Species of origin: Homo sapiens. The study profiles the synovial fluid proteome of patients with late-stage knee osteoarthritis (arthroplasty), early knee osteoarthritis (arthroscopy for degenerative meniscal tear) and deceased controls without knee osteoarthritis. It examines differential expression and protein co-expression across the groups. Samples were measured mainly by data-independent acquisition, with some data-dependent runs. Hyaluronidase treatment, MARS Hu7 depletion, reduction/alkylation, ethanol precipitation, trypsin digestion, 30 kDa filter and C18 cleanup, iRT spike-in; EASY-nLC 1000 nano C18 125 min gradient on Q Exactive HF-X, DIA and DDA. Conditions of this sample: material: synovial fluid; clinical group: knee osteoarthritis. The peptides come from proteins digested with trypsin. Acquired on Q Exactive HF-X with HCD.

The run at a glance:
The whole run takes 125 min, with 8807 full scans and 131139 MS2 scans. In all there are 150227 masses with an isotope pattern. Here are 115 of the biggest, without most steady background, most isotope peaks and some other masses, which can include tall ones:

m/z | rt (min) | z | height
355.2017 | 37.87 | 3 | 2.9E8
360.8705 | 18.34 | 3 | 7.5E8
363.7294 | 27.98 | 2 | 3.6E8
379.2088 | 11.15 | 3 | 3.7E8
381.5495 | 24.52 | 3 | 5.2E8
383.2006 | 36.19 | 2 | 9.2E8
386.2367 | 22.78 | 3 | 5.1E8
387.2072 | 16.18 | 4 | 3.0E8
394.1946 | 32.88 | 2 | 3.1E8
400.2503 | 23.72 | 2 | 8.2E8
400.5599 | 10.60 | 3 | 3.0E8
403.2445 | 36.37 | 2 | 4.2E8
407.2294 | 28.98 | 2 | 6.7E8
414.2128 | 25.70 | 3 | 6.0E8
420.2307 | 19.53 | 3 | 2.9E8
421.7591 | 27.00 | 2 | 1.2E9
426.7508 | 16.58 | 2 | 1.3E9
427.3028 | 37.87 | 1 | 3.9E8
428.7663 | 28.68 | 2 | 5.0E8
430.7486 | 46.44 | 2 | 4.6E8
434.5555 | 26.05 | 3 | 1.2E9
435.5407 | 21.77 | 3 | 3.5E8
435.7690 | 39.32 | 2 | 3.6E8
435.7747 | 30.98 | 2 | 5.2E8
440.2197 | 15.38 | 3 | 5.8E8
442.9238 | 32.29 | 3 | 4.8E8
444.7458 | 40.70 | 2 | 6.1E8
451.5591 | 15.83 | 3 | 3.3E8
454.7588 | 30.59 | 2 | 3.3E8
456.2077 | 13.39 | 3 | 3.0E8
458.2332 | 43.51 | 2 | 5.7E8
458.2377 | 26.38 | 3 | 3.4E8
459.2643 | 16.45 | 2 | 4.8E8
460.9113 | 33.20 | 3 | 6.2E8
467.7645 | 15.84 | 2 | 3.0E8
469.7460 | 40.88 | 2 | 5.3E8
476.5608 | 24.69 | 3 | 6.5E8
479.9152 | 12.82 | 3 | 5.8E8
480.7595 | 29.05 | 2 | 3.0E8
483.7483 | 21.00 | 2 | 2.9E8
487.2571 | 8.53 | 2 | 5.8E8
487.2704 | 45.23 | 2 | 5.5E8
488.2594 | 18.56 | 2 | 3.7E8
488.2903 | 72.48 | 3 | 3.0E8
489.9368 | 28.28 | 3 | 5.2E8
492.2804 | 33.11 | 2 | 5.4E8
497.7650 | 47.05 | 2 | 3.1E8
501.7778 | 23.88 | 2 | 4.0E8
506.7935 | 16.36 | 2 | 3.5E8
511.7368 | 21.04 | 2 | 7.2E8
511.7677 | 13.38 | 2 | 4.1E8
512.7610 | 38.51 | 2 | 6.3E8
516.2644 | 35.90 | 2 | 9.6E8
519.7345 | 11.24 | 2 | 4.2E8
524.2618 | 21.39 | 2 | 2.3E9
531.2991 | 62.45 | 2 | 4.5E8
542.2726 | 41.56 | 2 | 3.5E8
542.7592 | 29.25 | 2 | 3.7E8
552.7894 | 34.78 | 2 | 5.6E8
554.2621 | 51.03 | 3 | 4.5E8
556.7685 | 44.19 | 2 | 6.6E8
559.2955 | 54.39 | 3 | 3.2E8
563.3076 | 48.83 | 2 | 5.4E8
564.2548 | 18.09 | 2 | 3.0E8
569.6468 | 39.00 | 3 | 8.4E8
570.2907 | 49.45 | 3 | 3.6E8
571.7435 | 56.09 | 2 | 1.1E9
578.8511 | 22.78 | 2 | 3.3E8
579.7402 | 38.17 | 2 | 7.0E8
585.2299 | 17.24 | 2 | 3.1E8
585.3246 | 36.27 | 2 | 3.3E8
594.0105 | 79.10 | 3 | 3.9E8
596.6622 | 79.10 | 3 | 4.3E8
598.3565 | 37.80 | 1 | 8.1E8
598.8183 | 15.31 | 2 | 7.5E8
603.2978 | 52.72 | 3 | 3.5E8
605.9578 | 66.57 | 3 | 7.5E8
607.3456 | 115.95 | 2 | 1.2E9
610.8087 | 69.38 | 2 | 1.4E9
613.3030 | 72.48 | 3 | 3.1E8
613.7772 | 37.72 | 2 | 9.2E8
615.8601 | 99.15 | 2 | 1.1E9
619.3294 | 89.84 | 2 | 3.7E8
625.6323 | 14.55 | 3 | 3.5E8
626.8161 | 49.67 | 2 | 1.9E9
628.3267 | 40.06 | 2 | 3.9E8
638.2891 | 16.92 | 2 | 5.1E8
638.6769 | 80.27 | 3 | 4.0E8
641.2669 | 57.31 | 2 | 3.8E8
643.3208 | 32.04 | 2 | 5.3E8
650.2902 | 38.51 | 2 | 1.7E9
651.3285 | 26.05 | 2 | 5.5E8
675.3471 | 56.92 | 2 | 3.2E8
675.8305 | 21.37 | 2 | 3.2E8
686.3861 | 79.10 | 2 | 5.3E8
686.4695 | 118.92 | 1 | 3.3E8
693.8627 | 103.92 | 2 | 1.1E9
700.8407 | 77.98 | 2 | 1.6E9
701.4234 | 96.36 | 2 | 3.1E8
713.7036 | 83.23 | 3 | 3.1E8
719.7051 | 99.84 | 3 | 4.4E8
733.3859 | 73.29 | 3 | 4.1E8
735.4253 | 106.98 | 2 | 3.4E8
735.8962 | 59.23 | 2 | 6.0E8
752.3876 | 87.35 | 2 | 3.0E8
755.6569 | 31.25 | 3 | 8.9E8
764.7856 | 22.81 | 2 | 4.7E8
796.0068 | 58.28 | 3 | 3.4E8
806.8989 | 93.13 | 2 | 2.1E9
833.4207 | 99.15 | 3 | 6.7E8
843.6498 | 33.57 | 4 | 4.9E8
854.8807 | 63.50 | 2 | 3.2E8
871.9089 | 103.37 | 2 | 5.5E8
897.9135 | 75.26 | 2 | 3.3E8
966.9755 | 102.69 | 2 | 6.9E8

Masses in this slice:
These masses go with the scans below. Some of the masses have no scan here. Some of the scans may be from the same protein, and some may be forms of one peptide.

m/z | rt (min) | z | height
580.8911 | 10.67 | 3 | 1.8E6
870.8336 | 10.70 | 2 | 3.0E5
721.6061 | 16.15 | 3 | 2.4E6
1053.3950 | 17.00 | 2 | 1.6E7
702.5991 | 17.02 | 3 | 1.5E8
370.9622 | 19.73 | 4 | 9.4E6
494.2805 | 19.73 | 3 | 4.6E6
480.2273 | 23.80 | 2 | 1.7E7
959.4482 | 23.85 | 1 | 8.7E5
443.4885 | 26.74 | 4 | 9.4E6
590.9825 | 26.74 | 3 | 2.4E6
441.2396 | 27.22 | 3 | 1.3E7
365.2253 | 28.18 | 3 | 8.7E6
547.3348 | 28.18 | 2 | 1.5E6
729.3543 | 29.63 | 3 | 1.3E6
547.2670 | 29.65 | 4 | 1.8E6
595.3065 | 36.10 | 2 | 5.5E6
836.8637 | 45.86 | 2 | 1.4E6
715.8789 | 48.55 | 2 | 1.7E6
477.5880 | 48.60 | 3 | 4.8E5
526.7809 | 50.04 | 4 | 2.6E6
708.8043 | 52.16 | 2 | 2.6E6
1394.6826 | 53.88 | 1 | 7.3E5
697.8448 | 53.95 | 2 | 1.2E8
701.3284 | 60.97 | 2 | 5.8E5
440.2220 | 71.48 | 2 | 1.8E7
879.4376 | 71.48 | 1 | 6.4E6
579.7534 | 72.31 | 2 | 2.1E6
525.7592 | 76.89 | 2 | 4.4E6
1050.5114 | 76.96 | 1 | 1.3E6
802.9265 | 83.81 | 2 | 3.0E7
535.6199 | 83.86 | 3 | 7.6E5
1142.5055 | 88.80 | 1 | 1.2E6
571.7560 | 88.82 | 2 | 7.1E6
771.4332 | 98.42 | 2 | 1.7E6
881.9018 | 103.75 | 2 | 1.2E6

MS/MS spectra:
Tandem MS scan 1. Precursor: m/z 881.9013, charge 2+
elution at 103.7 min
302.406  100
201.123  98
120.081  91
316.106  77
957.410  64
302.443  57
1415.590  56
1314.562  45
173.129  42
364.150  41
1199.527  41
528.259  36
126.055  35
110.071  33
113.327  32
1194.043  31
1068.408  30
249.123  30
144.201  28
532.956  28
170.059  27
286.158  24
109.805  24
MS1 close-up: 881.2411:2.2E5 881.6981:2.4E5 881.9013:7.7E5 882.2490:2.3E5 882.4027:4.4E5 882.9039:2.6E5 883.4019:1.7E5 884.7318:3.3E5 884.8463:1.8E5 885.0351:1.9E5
What each peak is: 316.106 = y2, 528.259 = y4, 957.410 = y8, 1199.527 = y10, 1314.562 = y11, 201.123 = b2, 173.129 = a2, 249.123 = internal FT, 364.150 = internal FTD, 110.071 = immonium H, 120.081 = immonium F
Assignment: SLFTDLEAENDVLHC[Carbamidomethyl] - very strong, 99%

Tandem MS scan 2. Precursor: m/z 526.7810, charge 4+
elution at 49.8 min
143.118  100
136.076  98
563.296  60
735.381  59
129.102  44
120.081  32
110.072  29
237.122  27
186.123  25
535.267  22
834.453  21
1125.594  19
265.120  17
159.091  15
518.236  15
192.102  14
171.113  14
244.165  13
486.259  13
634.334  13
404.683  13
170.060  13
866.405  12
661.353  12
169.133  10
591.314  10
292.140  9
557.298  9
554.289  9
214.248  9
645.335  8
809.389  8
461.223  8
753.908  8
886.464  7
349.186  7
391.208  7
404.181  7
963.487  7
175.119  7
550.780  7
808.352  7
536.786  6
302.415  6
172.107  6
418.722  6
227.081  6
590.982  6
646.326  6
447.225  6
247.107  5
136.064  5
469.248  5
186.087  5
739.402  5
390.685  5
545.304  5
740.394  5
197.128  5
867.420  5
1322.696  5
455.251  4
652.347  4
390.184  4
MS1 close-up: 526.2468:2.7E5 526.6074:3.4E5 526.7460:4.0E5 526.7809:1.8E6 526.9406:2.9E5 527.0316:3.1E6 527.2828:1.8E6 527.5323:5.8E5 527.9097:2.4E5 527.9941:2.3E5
What each peak is: 175.119 = y1, 535.267 = y4, 634.334 = y5, 735.381 = y6, 834.453 = y7, 486.259 = y8++, 1125.594 = y10, 563.296 = y10++, 661.353 = y12++, 753.908 = y14++, 557.298 = y15+++, 590.982 = y16+++, 645.335 = y17+++, 171.113 = b2, 518.236 = y4-NH3, 554.289 = y10-H2O++, 652.347 = y12-H2O++, 143.118 = a2, 169.133 = internal PV-CO, 186.123 = internal GK, 197.128 = internal PV, 237.122 = internal YT-CO, 247.107 = internal YT-H2O, 265.120 = internal YT, 292.140 = internal PGH, 349.186 = internal YGK, 391.208 = internal VPGH, 110.072 = immonium H, 136.076 = immonium Y, 591.314 = y16+++ isotope
Assignment: GLYTYGKPVPGHVTVSIC[Carbamidomethyl]R - very strong, 99%

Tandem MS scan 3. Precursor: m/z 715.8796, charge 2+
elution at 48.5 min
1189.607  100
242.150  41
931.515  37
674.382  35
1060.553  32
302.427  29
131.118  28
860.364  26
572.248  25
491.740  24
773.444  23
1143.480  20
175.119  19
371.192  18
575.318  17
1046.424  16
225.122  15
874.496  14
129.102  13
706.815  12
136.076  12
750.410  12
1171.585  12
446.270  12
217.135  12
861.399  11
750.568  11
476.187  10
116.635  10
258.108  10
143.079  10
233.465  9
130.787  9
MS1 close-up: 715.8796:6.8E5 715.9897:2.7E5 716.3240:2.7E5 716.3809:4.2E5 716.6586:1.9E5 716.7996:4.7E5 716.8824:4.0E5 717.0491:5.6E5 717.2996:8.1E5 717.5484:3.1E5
What each peak is: 175.119 = y1, 446.270 = y4, 575.318 = y5, 674.382 = y6, 773.444 = y7, 874.496 = y8, 931.515 = y9, 1060.553 = y10, 1189.607 = y11, 242.150 = b2, 371.192 = b3, 1171.585 = y11-H2O, 225.122 = b2-NH3, 258.108 = internal QE
Assignment: IQEEGTVVELTGR - very strong, 99%

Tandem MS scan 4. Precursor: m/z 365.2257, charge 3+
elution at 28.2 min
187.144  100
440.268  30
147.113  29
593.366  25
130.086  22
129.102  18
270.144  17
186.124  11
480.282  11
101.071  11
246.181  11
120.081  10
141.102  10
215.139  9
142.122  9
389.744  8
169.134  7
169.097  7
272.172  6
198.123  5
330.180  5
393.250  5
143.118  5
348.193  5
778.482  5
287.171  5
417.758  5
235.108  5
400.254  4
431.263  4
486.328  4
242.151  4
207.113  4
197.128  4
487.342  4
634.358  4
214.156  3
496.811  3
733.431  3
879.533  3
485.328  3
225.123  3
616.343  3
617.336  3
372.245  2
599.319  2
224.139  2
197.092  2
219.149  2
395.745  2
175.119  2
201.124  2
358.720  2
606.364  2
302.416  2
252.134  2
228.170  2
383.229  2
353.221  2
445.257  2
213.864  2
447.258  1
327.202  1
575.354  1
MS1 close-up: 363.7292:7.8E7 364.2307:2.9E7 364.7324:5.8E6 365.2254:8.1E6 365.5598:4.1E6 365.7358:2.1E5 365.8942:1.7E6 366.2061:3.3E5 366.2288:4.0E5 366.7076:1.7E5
What each peak is: 147.113 = y1, 246.181 = y2, 393.250 = y3, 197.128 = y3++, 480.282 = y4, 593.366 = y5, 778.482 = y6, 389.744 = y6++, 879.533 = y7, 440.268 = y7++, 496.811 = y8++, 215.139 = b2, 129.102 = y1-H2O, 130.086 = y1-NH3, 228.170 = y2-H2O, 575.354 = y5-H2O, 431.263 = y7-H2O++, 242.151 = b4-H2O++, 187.144 = a2, 201.124 = internal LS, 207.113 = internal SF-CO, 235.108 = internal SF, 287.171 = internal TK[Carbamidomethyl], 330.180 = internal LSF-H2O, 348.193 = internal LSF, 400.254 = internal ITK[Carbamidomethyl], 447.258 = internal LSFV, 120.081 = immonium F
Assignment: TITK[Carbamidomethyl]LSFVK - strong, 90%

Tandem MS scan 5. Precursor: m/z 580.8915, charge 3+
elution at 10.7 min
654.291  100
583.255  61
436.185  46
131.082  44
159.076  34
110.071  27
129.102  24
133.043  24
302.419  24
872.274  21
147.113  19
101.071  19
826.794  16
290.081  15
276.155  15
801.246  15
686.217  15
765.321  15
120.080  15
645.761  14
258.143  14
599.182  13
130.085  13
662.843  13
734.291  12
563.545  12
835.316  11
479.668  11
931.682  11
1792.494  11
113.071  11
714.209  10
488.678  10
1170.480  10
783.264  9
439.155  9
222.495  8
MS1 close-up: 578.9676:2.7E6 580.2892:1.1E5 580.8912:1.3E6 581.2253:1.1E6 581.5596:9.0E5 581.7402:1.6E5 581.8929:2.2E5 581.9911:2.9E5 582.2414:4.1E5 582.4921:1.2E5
What each peak is: 147.113 = y1, 276.155 = y2, 436.185 = y3, 583.255 = y4, 654.291 = y5, 1170.480 = y10, 734.291 = y12++, 835.316 = y14++, 159.076 = b2, 872.274 = b8, 129.102 = y1-H2O, 130.085 = y1-NH3, 258.143 = y2-H2O, 765.321 = y6-NH3, 645.761 = y11-NH3++, 826.794 = y14-NH3++, 131.082 = a2, 290.081 = internal C[Carbamidomethyl]E, 439.155 = internal HGED, 101.071 = immonium Q, 110.071 = immonium H, 120.080 = immonium F, 133.043 = immonium C(cam)
Assignment: ASDC[Carbamidomethyl]HGEDSQAFC[Carbamidomethyl]EK - very strong, 99%

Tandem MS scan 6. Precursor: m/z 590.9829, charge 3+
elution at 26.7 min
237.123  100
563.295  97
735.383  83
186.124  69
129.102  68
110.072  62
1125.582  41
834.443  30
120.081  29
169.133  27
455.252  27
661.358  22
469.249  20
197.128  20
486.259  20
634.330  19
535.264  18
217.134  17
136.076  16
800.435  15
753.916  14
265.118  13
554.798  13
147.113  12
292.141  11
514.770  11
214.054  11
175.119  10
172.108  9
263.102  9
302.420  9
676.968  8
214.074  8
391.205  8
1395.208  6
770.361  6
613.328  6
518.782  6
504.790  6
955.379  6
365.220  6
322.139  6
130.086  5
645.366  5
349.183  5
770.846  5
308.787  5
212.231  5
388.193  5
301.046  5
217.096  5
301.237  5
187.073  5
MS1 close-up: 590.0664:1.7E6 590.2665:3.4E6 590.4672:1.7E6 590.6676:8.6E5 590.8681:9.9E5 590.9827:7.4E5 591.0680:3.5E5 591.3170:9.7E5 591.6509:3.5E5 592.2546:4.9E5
Against scan 2, the neutral mass is about 333.17 Da lighter. Recurring here: that scan's y5, y6, y7, y8++, y10, y10++, y12++ and y14++.
What each peak is: 175.119 = y1, 535.264 = y4, 634.330 = y5, 735.383 = y6, 834.443 = y7, 486.259 = y8++, 514.770 = y9++, 1125.582 = y10, 563.295 = y10++, 661.358 = y12++, 753.916 = y14++, 265.118 = b2, 322.139 = b3, 800.435 = b8, 469.249 = b9++, 518.782 = b10++, 237.123 = a2, 169.133 = internal PV-CO, 186.124 = internal GK, 197.128 = internal PV, 292.141 = internal PGH, 110.072 = immonium H, 136.076 = immonium Y
Assignment: TYGKPVPGHVTVSIC[Carbamidomethyl]R - very strong, 99%

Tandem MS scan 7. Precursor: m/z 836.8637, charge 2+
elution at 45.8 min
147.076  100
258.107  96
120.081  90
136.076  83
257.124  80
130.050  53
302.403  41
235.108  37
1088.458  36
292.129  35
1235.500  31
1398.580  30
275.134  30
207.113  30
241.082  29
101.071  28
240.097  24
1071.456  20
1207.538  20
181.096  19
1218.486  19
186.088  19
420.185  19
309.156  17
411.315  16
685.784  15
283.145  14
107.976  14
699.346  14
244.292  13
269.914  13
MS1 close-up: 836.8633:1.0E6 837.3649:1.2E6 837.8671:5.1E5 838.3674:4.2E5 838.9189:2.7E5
What each peak is: 147.076 = y1, 275.134 = y2, 235.108 = b2, 292.129 = b3, 420.185 = b4, 1088.458 = b10, 1398.580 = b12, 130.050 = y1-NH3, 257.124 = y2-H2O, 258.107 = y2-NH3, 207.113 = a2, 186.088 = internal GQ, 101.071 = immonium Q, 120.081 = immonium F, 136.076 = immonium Y
Assignment: FSGQLNSHGC[Carbamidomethyl]FYQQ - strong, 90%

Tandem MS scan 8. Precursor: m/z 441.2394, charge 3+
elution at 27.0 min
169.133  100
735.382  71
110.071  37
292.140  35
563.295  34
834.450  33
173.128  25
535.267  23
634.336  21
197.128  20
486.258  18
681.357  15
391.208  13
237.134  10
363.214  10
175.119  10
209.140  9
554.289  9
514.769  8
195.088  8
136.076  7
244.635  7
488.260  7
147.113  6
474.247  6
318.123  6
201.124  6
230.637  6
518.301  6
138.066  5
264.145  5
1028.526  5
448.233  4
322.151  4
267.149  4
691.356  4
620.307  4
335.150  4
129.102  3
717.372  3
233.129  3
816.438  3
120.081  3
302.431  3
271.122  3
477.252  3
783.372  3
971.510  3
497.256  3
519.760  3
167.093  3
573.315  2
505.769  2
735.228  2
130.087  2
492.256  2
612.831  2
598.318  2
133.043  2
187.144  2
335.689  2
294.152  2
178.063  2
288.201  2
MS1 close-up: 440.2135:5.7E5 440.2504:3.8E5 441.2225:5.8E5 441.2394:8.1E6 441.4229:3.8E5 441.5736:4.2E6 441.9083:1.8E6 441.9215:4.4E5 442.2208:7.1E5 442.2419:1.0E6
Relative to scan 6, this peptide measures about 449.23 Da lighter. Shared peaks include scan 6's y1, y4, y5, y6, y7, y8++, y9++ and y10++. Shifted by that mass, divided by the ion's charge: that scan's b9++ to 244.635 (b5++ here).
What each peak is: 175.119 = y1, 335.150 = y2, 448.233 = y3, 535.267 = y4, 634.336 = y5, 735.382 = y6, 834.450 = y7, 971.510 = y8, 486.258 = y8++, 1028.526 = y9, 514.769 = y9++, 563.295 = y10++, 612.831 = y11++, 197.128 = b2, 488.260 = b5, 244.635 = b5++, 318.123 = y2-NH3, 717.372 = y6-H2O, 816.438 = y7-H2O, 477.252 = y8-H2O++, 505.769 = y9-H2O++, 554.289 = y10-H2O++, 335.689 = b7-H2O++, 169.133 = a2, 167.093 = internal GH-CO, 173.128 = internal VT-CO, 195.088 = internal GH, 201.124 = internal VT, 209.140 = internal HV-CO, 237.134 = internal HV, 292.140 = internal PGH, 391.208 = internal VPGH, 492.256 = internal PGHVT, 110.071 = immonium H, 133.043 = immonium C(cam)
Assignment: PVPGHVTVSIC[Carbamidomethyl]R - very strong, 99%

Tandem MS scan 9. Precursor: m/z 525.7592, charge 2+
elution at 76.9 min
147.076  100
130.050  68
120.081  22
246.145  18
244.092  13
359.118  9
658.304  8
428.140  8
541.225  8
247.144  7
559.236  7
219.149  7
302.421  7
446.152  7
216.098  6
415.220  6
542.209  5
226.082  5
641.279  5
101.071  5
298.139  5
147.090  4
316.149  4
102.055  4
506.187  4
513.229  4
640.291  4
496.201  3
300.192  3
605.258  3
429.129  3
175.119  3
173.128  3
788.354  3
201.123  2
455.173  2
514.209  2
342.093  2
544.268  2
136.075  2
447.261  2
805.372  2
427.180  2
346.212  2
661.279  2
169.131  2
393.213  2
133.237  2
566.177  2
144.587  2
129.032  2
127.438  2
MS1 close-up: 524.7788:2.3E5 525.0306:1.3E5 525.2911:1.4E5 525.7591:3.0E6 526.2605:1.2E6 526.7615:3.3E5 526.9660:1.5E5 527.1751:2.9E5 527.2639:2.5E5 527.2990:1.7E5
What each peak is: 147.076 = y1, 246.145 = y2, 393.213 = y3, 244.092 = b2, 359.118 = b3, 446.152 = b4, 559.236 = b5, 658.304 = b6, 805.372 = b7, 130.050 = y1-NH3, 226.082 = b2-H2O, 342.093 = b3-NH3, 428.140 = b4-H2O, 429.129 = b4-NH3, 541.225 = b5-H2O, 542.209 = b5-NH3, 640.291 = b6-H2O, 641.279 = b6-NH3, 216.098 = a2, 173.128 = internal SL-CO, 201.123 = internal SL, 219.149 = internal VF-CO, 247.144 = internal VF, 298.139 = internal DSL-H2O, 300.192 = internal SLV, 316.149 = internal DSL, 346.212 = internal VFV, 415.220 = internal DSLV, 447.261 = internal SLVF, 101.071 = immonium Q, 102.055 = immonium E, 120.081 = immonium F
Assignment: NEDSLVFVQ - very strong, 99%

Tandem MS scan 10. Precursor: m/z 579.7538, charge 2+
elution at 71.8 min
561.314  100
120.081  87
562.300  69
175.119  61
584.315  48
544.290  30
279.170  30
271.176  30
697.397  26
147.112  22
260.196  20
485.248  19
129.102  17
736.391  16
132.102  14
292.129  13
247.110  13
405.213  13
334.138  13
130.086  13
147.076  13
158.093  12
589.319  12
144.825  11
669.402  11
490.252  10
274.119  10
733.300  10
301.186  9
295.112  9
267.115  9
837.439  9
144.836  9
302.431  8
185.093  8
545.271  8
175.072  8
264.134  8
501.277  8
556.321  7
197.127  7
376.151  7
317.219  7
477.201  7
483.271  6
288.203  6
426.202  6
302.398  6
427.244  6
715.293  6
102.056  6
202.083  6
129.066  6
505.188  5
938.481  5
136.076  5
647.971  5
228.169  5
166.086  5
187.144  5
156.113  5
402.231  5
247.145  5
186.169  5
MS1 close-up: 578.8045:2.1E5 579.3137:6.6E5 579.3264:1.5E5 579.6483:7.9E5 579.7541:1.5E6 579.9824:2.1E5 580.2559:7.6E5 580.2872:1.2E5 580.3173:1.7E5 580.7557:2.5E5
What each peak is: 132.102 = y1, 279.170 = y2, 426.202 = y3, 175.072 = b2, 376.151 = b4, 505.188 = b5, 733.300 = b7, 715.293 = b7-H2O, 147.076 = a2, 102.056 = immonium E, 120.081 = immonium F
Assignment: SSSNEEVM[Oxidation]FL - moderate, 80%

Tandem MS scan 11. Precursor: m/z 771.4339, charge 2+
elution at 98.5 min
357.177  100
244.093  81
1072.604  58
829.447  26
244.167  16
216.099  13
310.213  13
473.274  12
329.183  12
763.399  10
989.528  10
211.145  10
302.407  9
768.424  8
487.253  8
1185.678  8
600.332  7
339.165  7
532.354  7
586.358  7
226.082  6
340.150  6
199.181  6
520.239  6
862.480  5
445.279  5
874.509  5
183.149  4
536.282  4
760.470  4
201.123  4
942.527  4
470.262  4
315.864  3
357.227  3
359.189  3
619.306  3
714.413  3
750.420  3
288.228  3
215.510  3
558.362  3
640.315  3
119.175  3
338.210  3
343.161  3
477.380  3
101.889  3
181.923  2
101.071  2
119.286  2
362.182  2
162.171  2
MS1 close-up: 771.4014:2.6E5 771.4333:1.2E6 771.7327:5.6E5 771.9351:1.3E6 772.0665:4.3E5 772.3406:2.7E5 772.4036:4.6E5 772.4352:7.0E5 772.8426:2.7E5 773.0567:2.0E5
What each peak is: 244.167 = y2, 359.189 = y3, 487.253 = y4, 600.332 = y5, 763.399 = y6, 862.480 = y7, 1072.604 = y9, 1185.678 = y10, 714.413 = y12++, 244.093 = b2, 357.177 = b3, 470.262 = b4, 942.527 = b8, 226.082 = b2-H2O, 339.165 = b3-H2O, 340.150 = b3-NH3, 216.099 = a2, 329.183 = a3, 183.149 = internal IP-CO, 211.145 = internal IP, 310.213 = internal PLV, 473.274 = internal PLVY, 520.239 = internal YIQD, 586.358 = internal PLVYI, 101.071 = immonium Q
Assignment: NELIPLVYIQDPK - very strong, 99%

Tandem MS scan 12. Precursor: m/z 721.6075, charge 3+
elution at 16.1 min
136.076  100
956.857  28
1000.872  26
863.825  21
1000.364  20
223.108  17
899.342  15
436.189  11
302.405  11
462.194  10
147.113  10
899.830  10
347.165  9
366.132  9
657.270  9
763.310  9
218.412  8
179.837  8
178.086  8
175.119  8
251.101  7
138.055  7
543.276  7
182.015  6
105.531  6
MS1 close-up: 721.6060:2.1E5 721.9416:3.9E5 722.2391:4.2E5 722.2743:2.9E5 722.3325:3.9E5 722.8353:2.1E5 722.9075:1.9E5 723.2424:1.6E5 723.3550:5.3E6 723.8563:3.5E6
What each peak is: 147.113 = y1, 436.189 = y3, 863.825 = y14++, 899.342 = y15++, 956.857 = y16++, 1000.364 = y17++, 251.101 = b2, 366.132 = b3, 223.108 = a2, 136.076 = immonium Y, 1000.872 = y17++ isotope
Assignment: YSDASDC[Carbamidomethyl]H[Carbamidomethyl]GEDSQAFC[Carbamidomethyl]EK - very weak, 25%

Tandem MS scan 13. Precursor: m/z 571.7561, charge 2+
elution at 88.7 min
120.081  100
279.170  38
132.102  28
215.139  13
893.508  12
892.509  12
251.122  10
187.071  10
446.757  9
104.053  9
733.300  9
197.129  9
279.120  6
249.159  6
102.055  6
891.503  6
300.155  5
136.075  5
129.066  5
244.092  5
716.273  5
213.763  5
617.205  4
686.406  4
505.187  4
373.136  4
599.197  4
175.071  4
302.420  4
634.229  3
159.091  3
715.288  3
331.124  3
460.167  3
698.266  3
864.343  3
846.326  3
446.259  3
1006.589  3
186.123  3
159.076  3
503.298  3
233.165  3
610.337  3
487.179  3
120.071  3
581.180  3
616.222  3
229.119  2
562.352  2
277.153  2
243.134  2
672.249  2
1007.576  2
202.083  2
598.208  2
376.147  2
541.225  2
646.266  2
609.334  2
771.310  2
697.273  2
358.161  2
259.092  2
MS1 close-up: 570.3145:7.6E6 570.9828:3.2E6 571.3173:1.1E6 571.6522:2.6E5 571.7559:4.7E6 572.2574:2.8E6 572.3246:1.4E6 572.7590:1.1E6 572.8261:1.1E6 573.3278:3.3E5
What each peak is: 132.102 = y1, 279.170 = y2, 175.071 = b2, 376.147 = b4, 505.187 = b5, 634.229 = b6, 733.300 = b7, 864.343 = b8, 244.092 = b3-H2O, 487.179 = b5-H2O, 616.222 = b6-H2O, 617.205 = b6-NH3, 715.288 = b7-H2O, 716.273 = b7-NH3, 846.326 = b8-H2O, 202.083 = internal SN, 229.119 = internal EV, 259.092 = internal EE, 331.124 = internal SNE, 358.161 = internal EEV, 373.136 = internal NEE, 460.167 = internal SNEE, 102.055 = immonium E, 104.053 = immonium M, 120.081 = immonium F
Assignment: SSSNEEVMFL - very strong, 99%

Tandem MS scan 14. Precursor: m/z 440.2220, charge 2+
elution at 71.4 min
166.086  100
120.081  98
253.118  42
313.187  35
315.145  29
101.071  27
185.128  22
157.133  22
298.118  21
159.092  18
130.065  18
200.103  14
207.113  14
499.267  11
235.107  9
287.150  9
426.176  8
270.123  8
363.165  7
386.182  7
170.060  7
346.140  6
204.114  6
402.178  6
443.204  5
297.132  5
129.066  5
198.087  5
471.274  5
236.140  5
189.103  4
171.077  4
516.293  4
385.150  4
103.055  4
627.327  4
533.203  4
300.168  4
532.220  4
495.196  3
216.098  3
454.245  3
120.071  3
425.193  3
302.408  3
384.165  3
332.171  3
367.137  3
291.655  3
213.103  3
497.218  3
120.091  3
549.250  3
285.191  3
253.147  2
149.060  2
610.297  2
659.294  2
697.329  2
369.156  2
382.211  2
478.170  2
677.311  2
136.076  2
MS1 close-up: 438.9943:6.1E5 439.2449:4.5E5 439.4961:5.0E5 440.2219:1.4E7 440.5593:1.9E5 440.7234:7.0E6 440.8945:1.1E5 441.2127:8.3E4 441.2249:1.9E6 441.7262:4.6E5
What each peak is: 166.086 = y1, 253.118 = y2, 185.128 = b2, 313.187 = b3, 499.267 = b4, 627.327 = b5, 235.107 = y2-H2O, 363.165 = y3-H2O, 549.250 = y4-H2O, 677.311 = y5-H2O, 610.297 = b5-NH3, 697.329 = b6-NH3, 157.133 = a2, 285.191 = a3, 471.274 = a4, 198.087 = internal QS-H2O, 200.103 = internal AQ, 216.098 = internal QS, 287.150 = internal QW-CO, 315.145 = internal QW, 384.165 = internal WQS-H2O, 386.182 = internal AQW, 402.178 = internal WQS, 443.204 = internal QWQ, 101.071 = immonium Q, 120.081 = immonium F, 159.092 = immonium W
Assignment: IAQWQSF - strong, 95%

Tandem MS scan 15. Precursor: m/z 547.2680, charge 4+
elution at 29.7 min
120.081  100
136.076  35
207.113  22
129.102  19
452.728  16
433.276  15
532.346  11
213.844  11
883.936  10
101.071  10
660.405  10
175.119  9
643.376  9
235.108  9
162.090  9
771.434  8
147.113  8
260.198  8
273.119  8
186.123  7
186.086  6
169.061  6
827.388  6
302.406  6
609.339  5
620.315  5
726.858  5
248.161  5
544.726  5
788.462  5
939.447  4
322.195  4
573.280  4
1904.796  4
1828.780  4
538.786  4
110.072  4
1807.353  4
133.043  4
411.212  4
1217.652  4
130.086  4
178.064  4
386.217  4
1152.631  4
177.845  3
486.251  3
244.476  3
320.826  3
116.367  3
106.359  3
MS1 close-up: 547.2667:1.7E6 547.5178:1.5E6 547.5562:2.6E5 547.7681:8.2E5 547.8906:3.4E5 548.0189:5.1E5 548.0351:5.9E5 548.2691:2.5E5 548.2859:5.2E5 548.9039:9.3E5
Against scan 7, this peptide measures about 513.33 Da heavier. Recurring here: that scan's b2. Shifted by that mass: that scan's y1 to 660.405 (y5 here), y2 to 788.462 (y6 here).
What each peak is: 147.113 = y1, 248.161 = y2, 433.276 = y3, 532.346 = y4, 660.405 = y5, 788.462 = y6, 726.858 = y11++, 827.388 = y13++, 883.936 = y14++, 235.108 = b2, 129.102 = y1-H2O, 130.086 = y1-NH3, 643.376 = y5-NH3, 322.195 = y5-NH3++, 771.434 = y6-NH3, 939.447 = y15-NH3++, 207.113 = a2, 186.086 = internal GQ, 273.119 = internal SGQ, 101.071 = immonium Q, 110.072 = immonium H, 120.081 = immonium F, 133.043 = immonium C(cam), 136.076 = immonium Y
Assignment: FSGQLNSHGC[Carbamidomethyl]FYQQVK[Carbamidomethyl]TK - strong, 90%

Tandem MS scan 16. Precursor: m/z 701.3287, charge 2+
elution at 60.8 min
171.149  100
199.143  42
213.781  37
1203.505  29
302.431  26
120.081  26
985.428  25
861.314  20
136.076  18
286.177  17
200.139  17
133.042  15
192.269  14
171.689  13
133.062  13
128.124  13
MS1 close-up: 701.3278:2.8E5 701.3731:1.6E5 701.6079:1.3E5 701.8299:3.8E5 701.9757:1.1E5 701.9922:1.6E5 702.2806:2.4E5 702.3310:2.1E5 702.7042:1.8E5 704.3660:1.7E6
What each peak is: 133.062 = y1, 985.428 = y8, 1203.505 = y10, 199.143 = b2, 286.177 = b3, 171.149 = a2, 120.081 = immonium F
Assignment: VVSMDENFHPLN - moderate, 75%

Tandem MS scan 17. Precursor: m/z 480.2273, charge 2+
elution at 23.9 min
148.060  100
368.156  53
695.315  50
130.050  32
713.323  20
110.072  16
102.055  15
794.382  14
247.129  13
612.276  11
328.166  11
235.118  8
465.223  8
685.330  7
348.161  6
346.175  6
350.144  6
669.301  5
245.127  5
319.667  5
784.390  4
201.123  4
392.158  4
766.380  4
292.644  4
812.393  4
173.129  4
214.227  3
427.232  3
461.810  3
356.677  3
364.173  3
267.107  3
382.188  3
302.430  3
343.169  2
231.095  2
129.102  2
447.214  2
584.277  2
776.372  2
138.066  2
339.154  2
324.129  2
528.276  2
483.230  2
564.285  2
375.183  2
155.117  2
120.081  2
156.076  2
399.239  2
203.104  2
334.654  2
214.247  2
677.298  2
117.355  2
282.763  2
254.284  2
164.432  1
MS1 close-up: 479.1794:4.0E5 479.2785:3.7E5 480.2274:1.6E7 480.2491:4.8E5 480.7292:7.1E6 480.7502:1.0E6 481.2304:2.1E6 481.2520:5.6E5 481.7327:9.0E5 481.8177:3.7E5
What each peak is: 148.060 = y1, 247.129 = y2, 231.095 = b2, 368.156 = b3, 612.276 = b5, 713.323 = b6, 812.393 = b7, 130.050 = y1-H2O, 350.144 = b3-H2O, 695.315 = b6-H2O, 348.161 = b6-H2O++, 794.382 = b7-H2O, 203.104 = a2, 685.330 = a6, 173.129 = internal TV-CO, 201.123 = internal TV, 235.118 = internal HP, 245.127 = internal PF, 267.107 = internal EH, 328.166 = internal PFT-H2O, 346.175 = internal PFT, 382.188 = internal HPF, 102.055 = immonium E, 110.072 = immonium H, 120.081 = immonium F
Assignment: TEHPFTVE - strong, 95%

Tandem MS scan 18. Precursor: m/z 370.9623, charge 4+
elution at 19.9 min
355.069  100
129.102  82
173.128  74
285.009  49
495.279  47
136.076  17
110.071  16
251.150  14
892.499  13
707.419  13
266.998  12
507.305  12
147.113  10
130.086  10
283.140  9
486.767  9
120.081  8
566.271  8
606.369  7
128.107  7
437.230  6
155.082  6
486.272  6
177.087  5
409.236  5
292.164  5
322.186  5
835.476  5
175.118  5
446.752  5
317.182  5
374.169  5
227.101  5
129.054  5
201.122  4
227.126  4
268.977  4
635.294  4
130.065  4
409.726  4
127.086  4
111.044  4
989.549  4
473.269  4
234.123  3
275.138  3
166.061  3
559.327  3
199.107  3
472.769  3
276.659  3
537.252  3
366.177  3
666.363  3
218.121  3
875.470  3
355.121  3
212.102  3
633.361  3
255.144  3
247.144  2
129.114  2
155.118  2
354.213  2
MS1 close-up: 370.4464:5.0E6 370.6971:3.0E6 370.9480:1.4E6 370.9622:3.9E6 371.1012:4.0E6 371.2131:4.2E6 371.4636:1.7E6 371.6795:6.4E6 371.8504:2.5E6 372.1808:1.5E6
What each peak is: 175.118 = y1, 322.186 = y2, 507.305 = y3, 606.369 = y4, 707.419 = y5, 354.213 = y5++, 835.476 = y6, 892.499 = y7, 446.752 = y7++, 989.549 = y8, 495.279 = y8++, 559.327 = y9++, 201.122 = b2, 409.236 = y6-H2O++, 409.726 = y6-NH3++, 486.272 = y8-H2O++, 486.767 = y8-NH3++, 173.128 = a2, 283.140 = internal PGQ, 120.081 = immonium F, 129.114 = immonium R, 136.076 = immonium Y
Assignment: SIYKPGQTVK[Carbamidomethyl]FR - strong, 90%

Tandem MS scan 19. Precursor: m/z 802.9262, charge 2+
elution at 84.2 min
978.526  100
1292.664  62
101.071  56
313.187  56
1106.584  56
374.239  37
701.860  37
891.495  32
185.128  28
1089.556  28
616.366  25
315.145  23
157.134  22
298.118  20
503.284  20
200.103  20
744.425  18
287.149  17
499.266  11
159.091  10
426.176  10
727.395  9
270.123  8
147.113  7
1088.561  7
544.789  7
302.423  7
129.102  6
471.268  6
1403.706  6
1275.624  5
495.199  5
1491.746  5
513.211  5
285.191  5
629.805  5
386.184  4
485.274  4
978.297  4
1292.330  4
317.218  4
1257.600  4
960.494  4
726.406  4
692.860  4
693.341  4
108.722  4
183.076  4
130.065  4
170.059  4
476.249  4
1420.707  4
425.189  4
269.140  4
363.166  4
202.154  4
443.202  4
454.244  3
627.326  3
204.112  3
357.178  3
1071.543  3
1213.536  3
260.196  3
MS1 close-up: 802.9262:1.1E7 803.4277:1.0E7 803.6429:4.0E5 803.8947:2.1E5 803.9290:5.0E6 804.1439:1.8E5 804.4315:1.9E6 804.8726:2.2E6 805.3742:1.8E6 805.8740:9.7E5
Relative to scan 14, this peptide measures about 725.41 Da heavier. Shared peaks include scan 14's b2, b3, b4 and b5. Shifted by that mass: that scan's y1 to 891.495 (y8 here), y2 to 978.526 (y9 here).
What each peak is: 147.113 = y1, 260.196 = y2, 317.218 = y3, 374.239 = y4, 503.284 = y5, 616.366 = y6, 744.425 = y7, 891.495 = y8, 978.526 = y9, 1106.584 = y10, 1292.664 = y11, 1491.746 = y13, 185.128 = b2, 313.187 = b3, 499.266 = b4, 627.326 = b5, 129.102 = y1-H2O, 485.274 = y5-H2O, 726.406 = y7-H2O, 727.395 = y7-NH3, 1089.556 = y10-NH3, 544.789 = y10-H2O++, 1275.624 = y11-NH3, 1403.706 = y12-NH3, 701.860 = y12-H2O++, 157.134 = a2, 285.191 = a3, 471.268 = a4, 200.103 = internal AQ, 287.149 = internal QW-CO, 315.145 = internal QW, 357.178 = internal LEGG, 363.166 = internal QSF, 386.184 = internal AQW, 443.202 = internal QWQ, 476.249 = internal SFQL, 101.071 = immonium Q, 159.091 = immonium W
Assignment: IAQWQSFQLEGGLK - very strong, 99%

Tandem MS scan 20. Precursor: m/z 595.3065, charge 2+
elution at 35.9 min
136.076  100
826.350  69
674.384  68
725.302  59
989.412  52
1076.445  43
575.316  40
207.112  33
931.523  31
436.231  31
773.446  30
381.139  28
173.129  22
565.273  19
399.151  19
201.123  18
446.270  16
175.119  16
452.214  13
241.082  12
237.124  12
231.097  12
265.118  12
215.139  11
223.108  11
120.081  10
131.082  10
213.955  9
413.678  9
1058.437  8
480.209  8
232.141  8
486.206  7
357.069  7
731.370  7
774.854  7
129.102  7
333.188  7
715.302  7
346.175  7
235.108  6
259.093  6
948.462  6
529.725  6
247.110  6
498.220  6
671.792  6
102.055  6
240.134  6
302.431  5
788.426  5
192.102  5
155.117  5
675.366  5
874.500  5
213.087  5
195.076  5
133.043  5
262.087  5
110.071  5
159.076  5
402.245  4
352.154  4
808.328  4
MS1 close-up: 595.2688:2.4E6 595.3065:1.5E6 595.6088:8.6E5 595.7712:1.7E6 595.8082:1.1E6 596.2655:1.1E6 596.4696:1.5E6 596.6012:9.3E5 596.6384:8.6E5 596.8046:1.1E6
Compared with scan 3, this peptide measures about 241.15 Da lighter. The peaks in common include scan 3's y1, y4, y5, y6, y7, y8 and y9.
What each peak is: 175.119 = y1, 232.141 = y2, 333.188 = y3, 446.270 = y4, 575.316 = y5, 674.384 = y6, 773.446 = y7, 874.500 = y8, 931.523 = y9, 259.093 = b2, 241.082 = b2-H2O, 399.151 = b4-H2O, 498.220 = b5-H2O, 102.055 = a1, 231.097 = a2
Assignment: EEGTVVELTGR - very strong, 99%

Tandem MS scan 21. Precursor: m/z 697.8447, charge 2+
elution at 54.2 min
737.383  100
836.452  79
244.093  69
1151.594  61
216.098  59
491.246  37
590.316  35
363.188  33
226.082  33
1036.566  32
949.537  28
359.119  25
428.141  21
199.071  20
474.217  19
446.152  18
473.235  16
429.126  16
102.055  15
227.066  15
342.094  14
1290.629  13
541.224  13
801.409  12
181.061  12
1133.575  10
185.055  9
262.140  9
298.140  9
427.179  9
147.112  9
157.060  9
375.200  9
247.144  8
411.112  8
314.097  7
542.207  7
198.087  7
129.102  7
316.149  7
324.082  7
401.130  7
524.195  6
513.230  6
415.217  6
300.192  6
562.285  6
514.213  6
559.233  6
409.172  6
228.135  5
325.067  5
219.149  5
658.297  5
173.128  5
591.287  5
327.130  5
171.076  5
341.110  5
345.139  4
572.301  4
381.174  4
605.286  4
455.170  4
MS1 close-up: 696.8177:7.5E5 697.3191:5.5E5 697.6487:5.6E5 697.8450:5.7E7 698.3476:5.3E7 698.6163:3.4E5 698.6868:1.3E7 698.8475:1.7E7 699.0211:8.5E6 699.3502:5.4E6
Compared with scan 9, the neutral mass is about 344.17 Da heavier. Shared peaks include scan 9's b2, b3, b4 and b5. Shifted by that mass: scan 9's y1 to 491.246 (y4 here), y2 to 590.316 (y5 here), y3 to 737.383 (y6 here).
What each peak is: 147.112 = y1, 262.140 = y2, 363.188 = y3, 491.246 = y4, 590.316 = y5, 737.383 = y6, 836.452 = y7, 949.537 = y8, 1036.566 = y9, 1151.594 = y10, 244.093 = b2, 359.119 = b3, 446.152 = b4, 559.233 = b5, 129.102 = y1-H2O, 473.235 = y4-H2O, 474.217 = y4-NH3, 572.301 = y5-H2O, 1133.575 = y10-H2O, 226.082 = b2-H2O, 227.066 = b2-NH3, 341.110 = b3-H2O, 342.094 = b3-NH3, 428.141 = b4-H2O, 429.126 = b4-NH3, 541.224 = b5-H2O, 542.207 = b5-NH3, 216.098 = a2, 219.149 = internal VF-CO, 228.135 = internal VQ, 247.144 = internal VF, 298.140 = internal DSL-H2O, 300.192 = internal SLV, 316.149 = internal DSL, 327.130 = internal QTD-H2O, 345.139 = internal QTD, 375.200 = internal FVQ, 415.217 = internal DSLV, 102.055 = immonium E
Assignment: NEDSLVFVQTDK - very strong, 99%

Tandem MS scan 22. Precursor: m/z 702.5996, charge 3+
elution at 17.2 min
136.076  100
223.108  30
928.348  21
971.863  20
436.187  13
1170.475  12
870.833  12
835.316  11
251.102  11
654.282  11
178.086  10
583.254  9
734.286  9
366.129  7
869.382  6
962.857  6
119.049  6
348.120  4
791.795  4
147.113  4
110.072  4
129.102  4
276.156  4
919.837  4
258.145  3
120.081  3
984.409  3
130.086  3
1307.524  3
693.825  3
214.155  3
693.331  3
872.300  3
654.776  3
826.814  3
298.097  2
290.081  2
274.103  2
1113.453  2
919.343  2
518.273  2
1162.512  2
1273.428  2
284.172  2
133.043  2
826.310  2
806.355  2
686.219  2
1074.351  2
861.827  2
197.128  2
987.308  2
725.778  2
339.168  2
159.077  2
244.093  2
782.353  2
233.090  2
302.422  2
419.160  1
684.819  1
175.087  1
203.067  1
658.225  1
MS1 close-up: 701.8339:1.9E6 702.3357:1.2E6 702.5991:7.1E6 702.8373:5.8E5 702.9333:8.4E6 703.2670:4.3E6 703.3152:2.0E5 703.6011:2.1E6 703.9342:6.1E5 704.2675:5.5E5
Against scan 5, the neutral mass is about 365.12 Da heavier. Recurring here: that scan's y1, y2, y3, y4, y10, y12++ and y14++.
What each peak is: 147.113 = y1, 276.156 = y2, 436.187 = y3, 583.254 = y4, 782.353 = y6, 869.382 = y7, 984.409 = y8, 1113.453 = y9, 1170.475 = y10, 1307.524 = y11, 734.286 = y12++, 791.795 = y13++, 835.316 = y14++, 870.833 = y15++, 928.348 = y16++, 971.863 = y17++, 251.102 = b2, 366.129 = b3, 129.102 = y1-H2O, 130.086 = y1-NH3, 258.145 = y2-H2O, 725.778 = y12-NH3++, 826.310 = y14-H2O++, 861.827 = y15-H2O++, 919.343 = y16-H2O++, 919.837 = y16-NH3++, 962.857 = y17-H2O++, 233.090 = b2-H2O, 348.120 = b3-H2O, 419.160 = b4-H2O, 223.108 = a2, 159.077 = internal AS, 203.067 = internal SD, 274.103 = internal SDA, 290.081 = internal C[Carbamidomethyl]E, 298.097 = internal C[Carbamidomethyl]H, 110.072 = immonium H, 120.081 = immonium F, 133.043 = immonium C(cam), 136.076 = immonium Y, 826.814 = y14-H2O++ isotope
Assignment: YSDASDC[Carbamidomethyl]HGEDSQAFC[Carbamidomethyl]EK - very strong, 99%

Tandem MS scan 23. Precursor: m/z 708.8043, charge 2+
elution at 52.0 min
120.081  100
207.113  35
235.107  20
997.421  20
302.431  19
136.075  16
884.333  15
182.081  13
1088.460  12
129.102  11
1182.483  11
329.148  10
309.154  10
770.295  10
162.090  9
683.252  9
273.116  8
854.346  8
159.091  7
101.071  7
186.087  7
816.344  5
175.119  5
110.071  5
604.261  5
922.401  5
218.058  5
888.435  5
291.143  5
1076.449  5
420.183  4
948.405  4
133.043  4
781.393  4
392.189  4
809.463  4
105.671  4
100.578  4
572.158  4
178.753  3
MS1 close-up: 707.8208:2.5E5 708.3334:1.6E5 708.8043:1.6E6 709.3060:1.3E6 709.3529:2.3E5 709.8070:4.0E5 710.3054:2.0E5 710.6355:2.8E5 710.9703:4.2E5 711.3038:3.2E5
Relative to scan 7, this peptide measures about 256.12 Da lighter. The peaks in common include that scan's b2, b4 and b10.
What each peak is: 182.081 = y1, 329.148 = y2, 683.252 = y5, 770.295 = y6, 884.333 = y7, 997.421 = y8, 1182.483 = y10, 235.107 = b2, 420.183 = b4, 1088.460 = b10, 207.113 = a2, 392.189 = a4, 186.087 = internal GQ, 218.058 = internal GC[Carbamidomethyl], 273.116 = internal SGQ, 101.071 = immonium Q, 110.071 = immonium H, 120.081 = immonium F, 133.043 = immonium C(cam), 136.075 = immonium Y
Assignment: FSGQLNSHGC[Carbamidomethyl]FY - very strong, 99%

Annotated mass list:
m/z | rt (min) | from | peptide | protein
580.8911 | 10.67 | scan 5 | ASDC[Carbamidomethyl]HGEDSQAFC[Carbamidomethyl]EK | A2M
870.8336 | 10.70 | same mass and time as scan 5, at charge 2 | ASDC[Carbamidomethyl]HGEDSQAFC[Carbamidomethyl]EK | A2M
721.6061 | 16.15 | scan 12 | YSDASDC[Carbamidomethyl]H[Carbamidomethyl]GEDSQAFC[Carbamidomethyl]EK (only a guess) | A2M, if the peptide is right
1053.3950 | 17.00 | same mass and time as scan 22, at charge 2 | YSDASDC[Carbamidomethyl]HGEDSQAFC[Carbamidomethyl]EK | A2M
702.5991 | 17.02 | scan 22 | YSDASDC[Carbamidomethyl]HGEDSQAFC[Carbamidomethyl]EK | A2M
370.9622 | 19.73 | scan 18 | SIYKPGQTVK[Carbamidomethyl]FR | A2M
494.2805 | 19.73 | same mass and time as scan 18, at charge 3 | SIYKPGQTVK[Carbamidomethyl]FR | A2M
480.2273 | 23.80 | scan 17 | TEHPFTVE | A2M
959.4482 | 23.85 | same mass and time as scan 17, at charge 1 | TEHPFTVE | A2M
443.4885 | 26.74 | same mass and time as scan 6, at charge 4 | TYGKPVPGHVTVSIC[Carbamidomethyl]R | A2M
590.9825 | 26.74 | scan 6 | TYGKPVPGHVTVSIC[Carbamidomethyl]R | A2M
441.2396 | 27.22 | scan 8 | PVPGHVTVSIC[Carbamidomethyl]R | A2M
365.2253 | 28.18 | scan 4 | TITK[Carbamidomethyl]LSFVK | A2M
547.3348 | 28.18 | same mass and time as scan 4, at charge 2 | TITK[Carbamidomethyl]LSFVK | A2M
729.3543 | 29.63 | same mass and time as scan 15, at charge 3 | FSGQLNSHGC[Carbamidomethyl]FYQQVK[Carbamidomethyl]TK | A2M
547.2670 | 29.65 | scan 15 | FSGQLNSHGC[Carbamidomethyl]FYQQVK[Carbamidomethyl]TK | A2M
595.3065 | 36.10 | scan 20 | EEGTVVELTGR | A2M
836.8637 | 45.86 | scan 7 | FSGQLNSHGC[Carbamidomethyl]FYQQ | A2M
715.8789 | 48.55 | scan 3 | IQEEGTVVELTGR | A2M
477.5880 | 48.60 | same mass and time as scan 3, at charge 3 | IQEEGTVVELTGR | A2M
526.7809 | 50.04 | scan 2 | GLYTYGKPVPGHVTVSIC[Carbamidomethyl]R | A2M
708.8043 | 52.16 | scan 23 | FSGQLNSHGC[Carbamidomethyl]FY | A2M
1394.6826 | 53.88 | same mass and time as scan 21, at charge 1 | NEDSLVFVQTDK | A2M
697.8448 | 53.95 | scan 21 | NEDSLVFVQTDK | A2M
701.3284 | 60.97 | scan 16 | VVSMDENFHPLN (uncertain) | A2M, if the peptide is right
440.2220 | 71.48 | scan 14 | IAQWQSF | A2M
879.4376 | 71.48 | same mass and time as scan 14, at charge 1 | IAQWQSF | A2M
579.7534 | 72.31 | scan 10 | SSSNEEVM[Oxidation]FL (uncertain) | A2M, if the peptide is right
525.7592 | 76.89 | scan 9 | NEDSLVFVQ | A2M
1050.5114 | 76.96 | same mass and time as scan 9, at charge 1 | NEDSLVFVQ | A2M
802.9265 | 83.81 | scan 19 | IAQWQSFQLEGGLK | A2M
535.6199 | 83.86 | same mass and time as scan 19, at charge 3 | IAQWQSFQLEGGLK | A2M
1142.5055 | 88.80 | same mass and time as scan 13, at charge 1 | SSSNEEVMFL | A2M
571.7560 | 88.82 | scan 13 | SSSNEEVMFL | A2M
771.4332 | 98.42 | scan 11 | NELIPLVYIQDPK | A2M
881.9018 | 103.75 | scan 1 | SLFTDLEAENDVLHC[Carbamidomethyl] | A2M

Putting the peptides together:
- Scans 1, 2, 3, 4, 5, 6, 7, 8, 9, 11, 13, 14, 15, 17, 18, 19, 20, 21, 22 and 23: 20 peptides of Alpha-2-macroglobulin (A2M, P01023). These scans cover residues 72-86, 94-103, 124-147, 159-171, 175-188, 215-222, 252-270, 272-307, 326-338 and 346-354 of its 1474 residues. Scans 10, 12 and 16 may belong here too.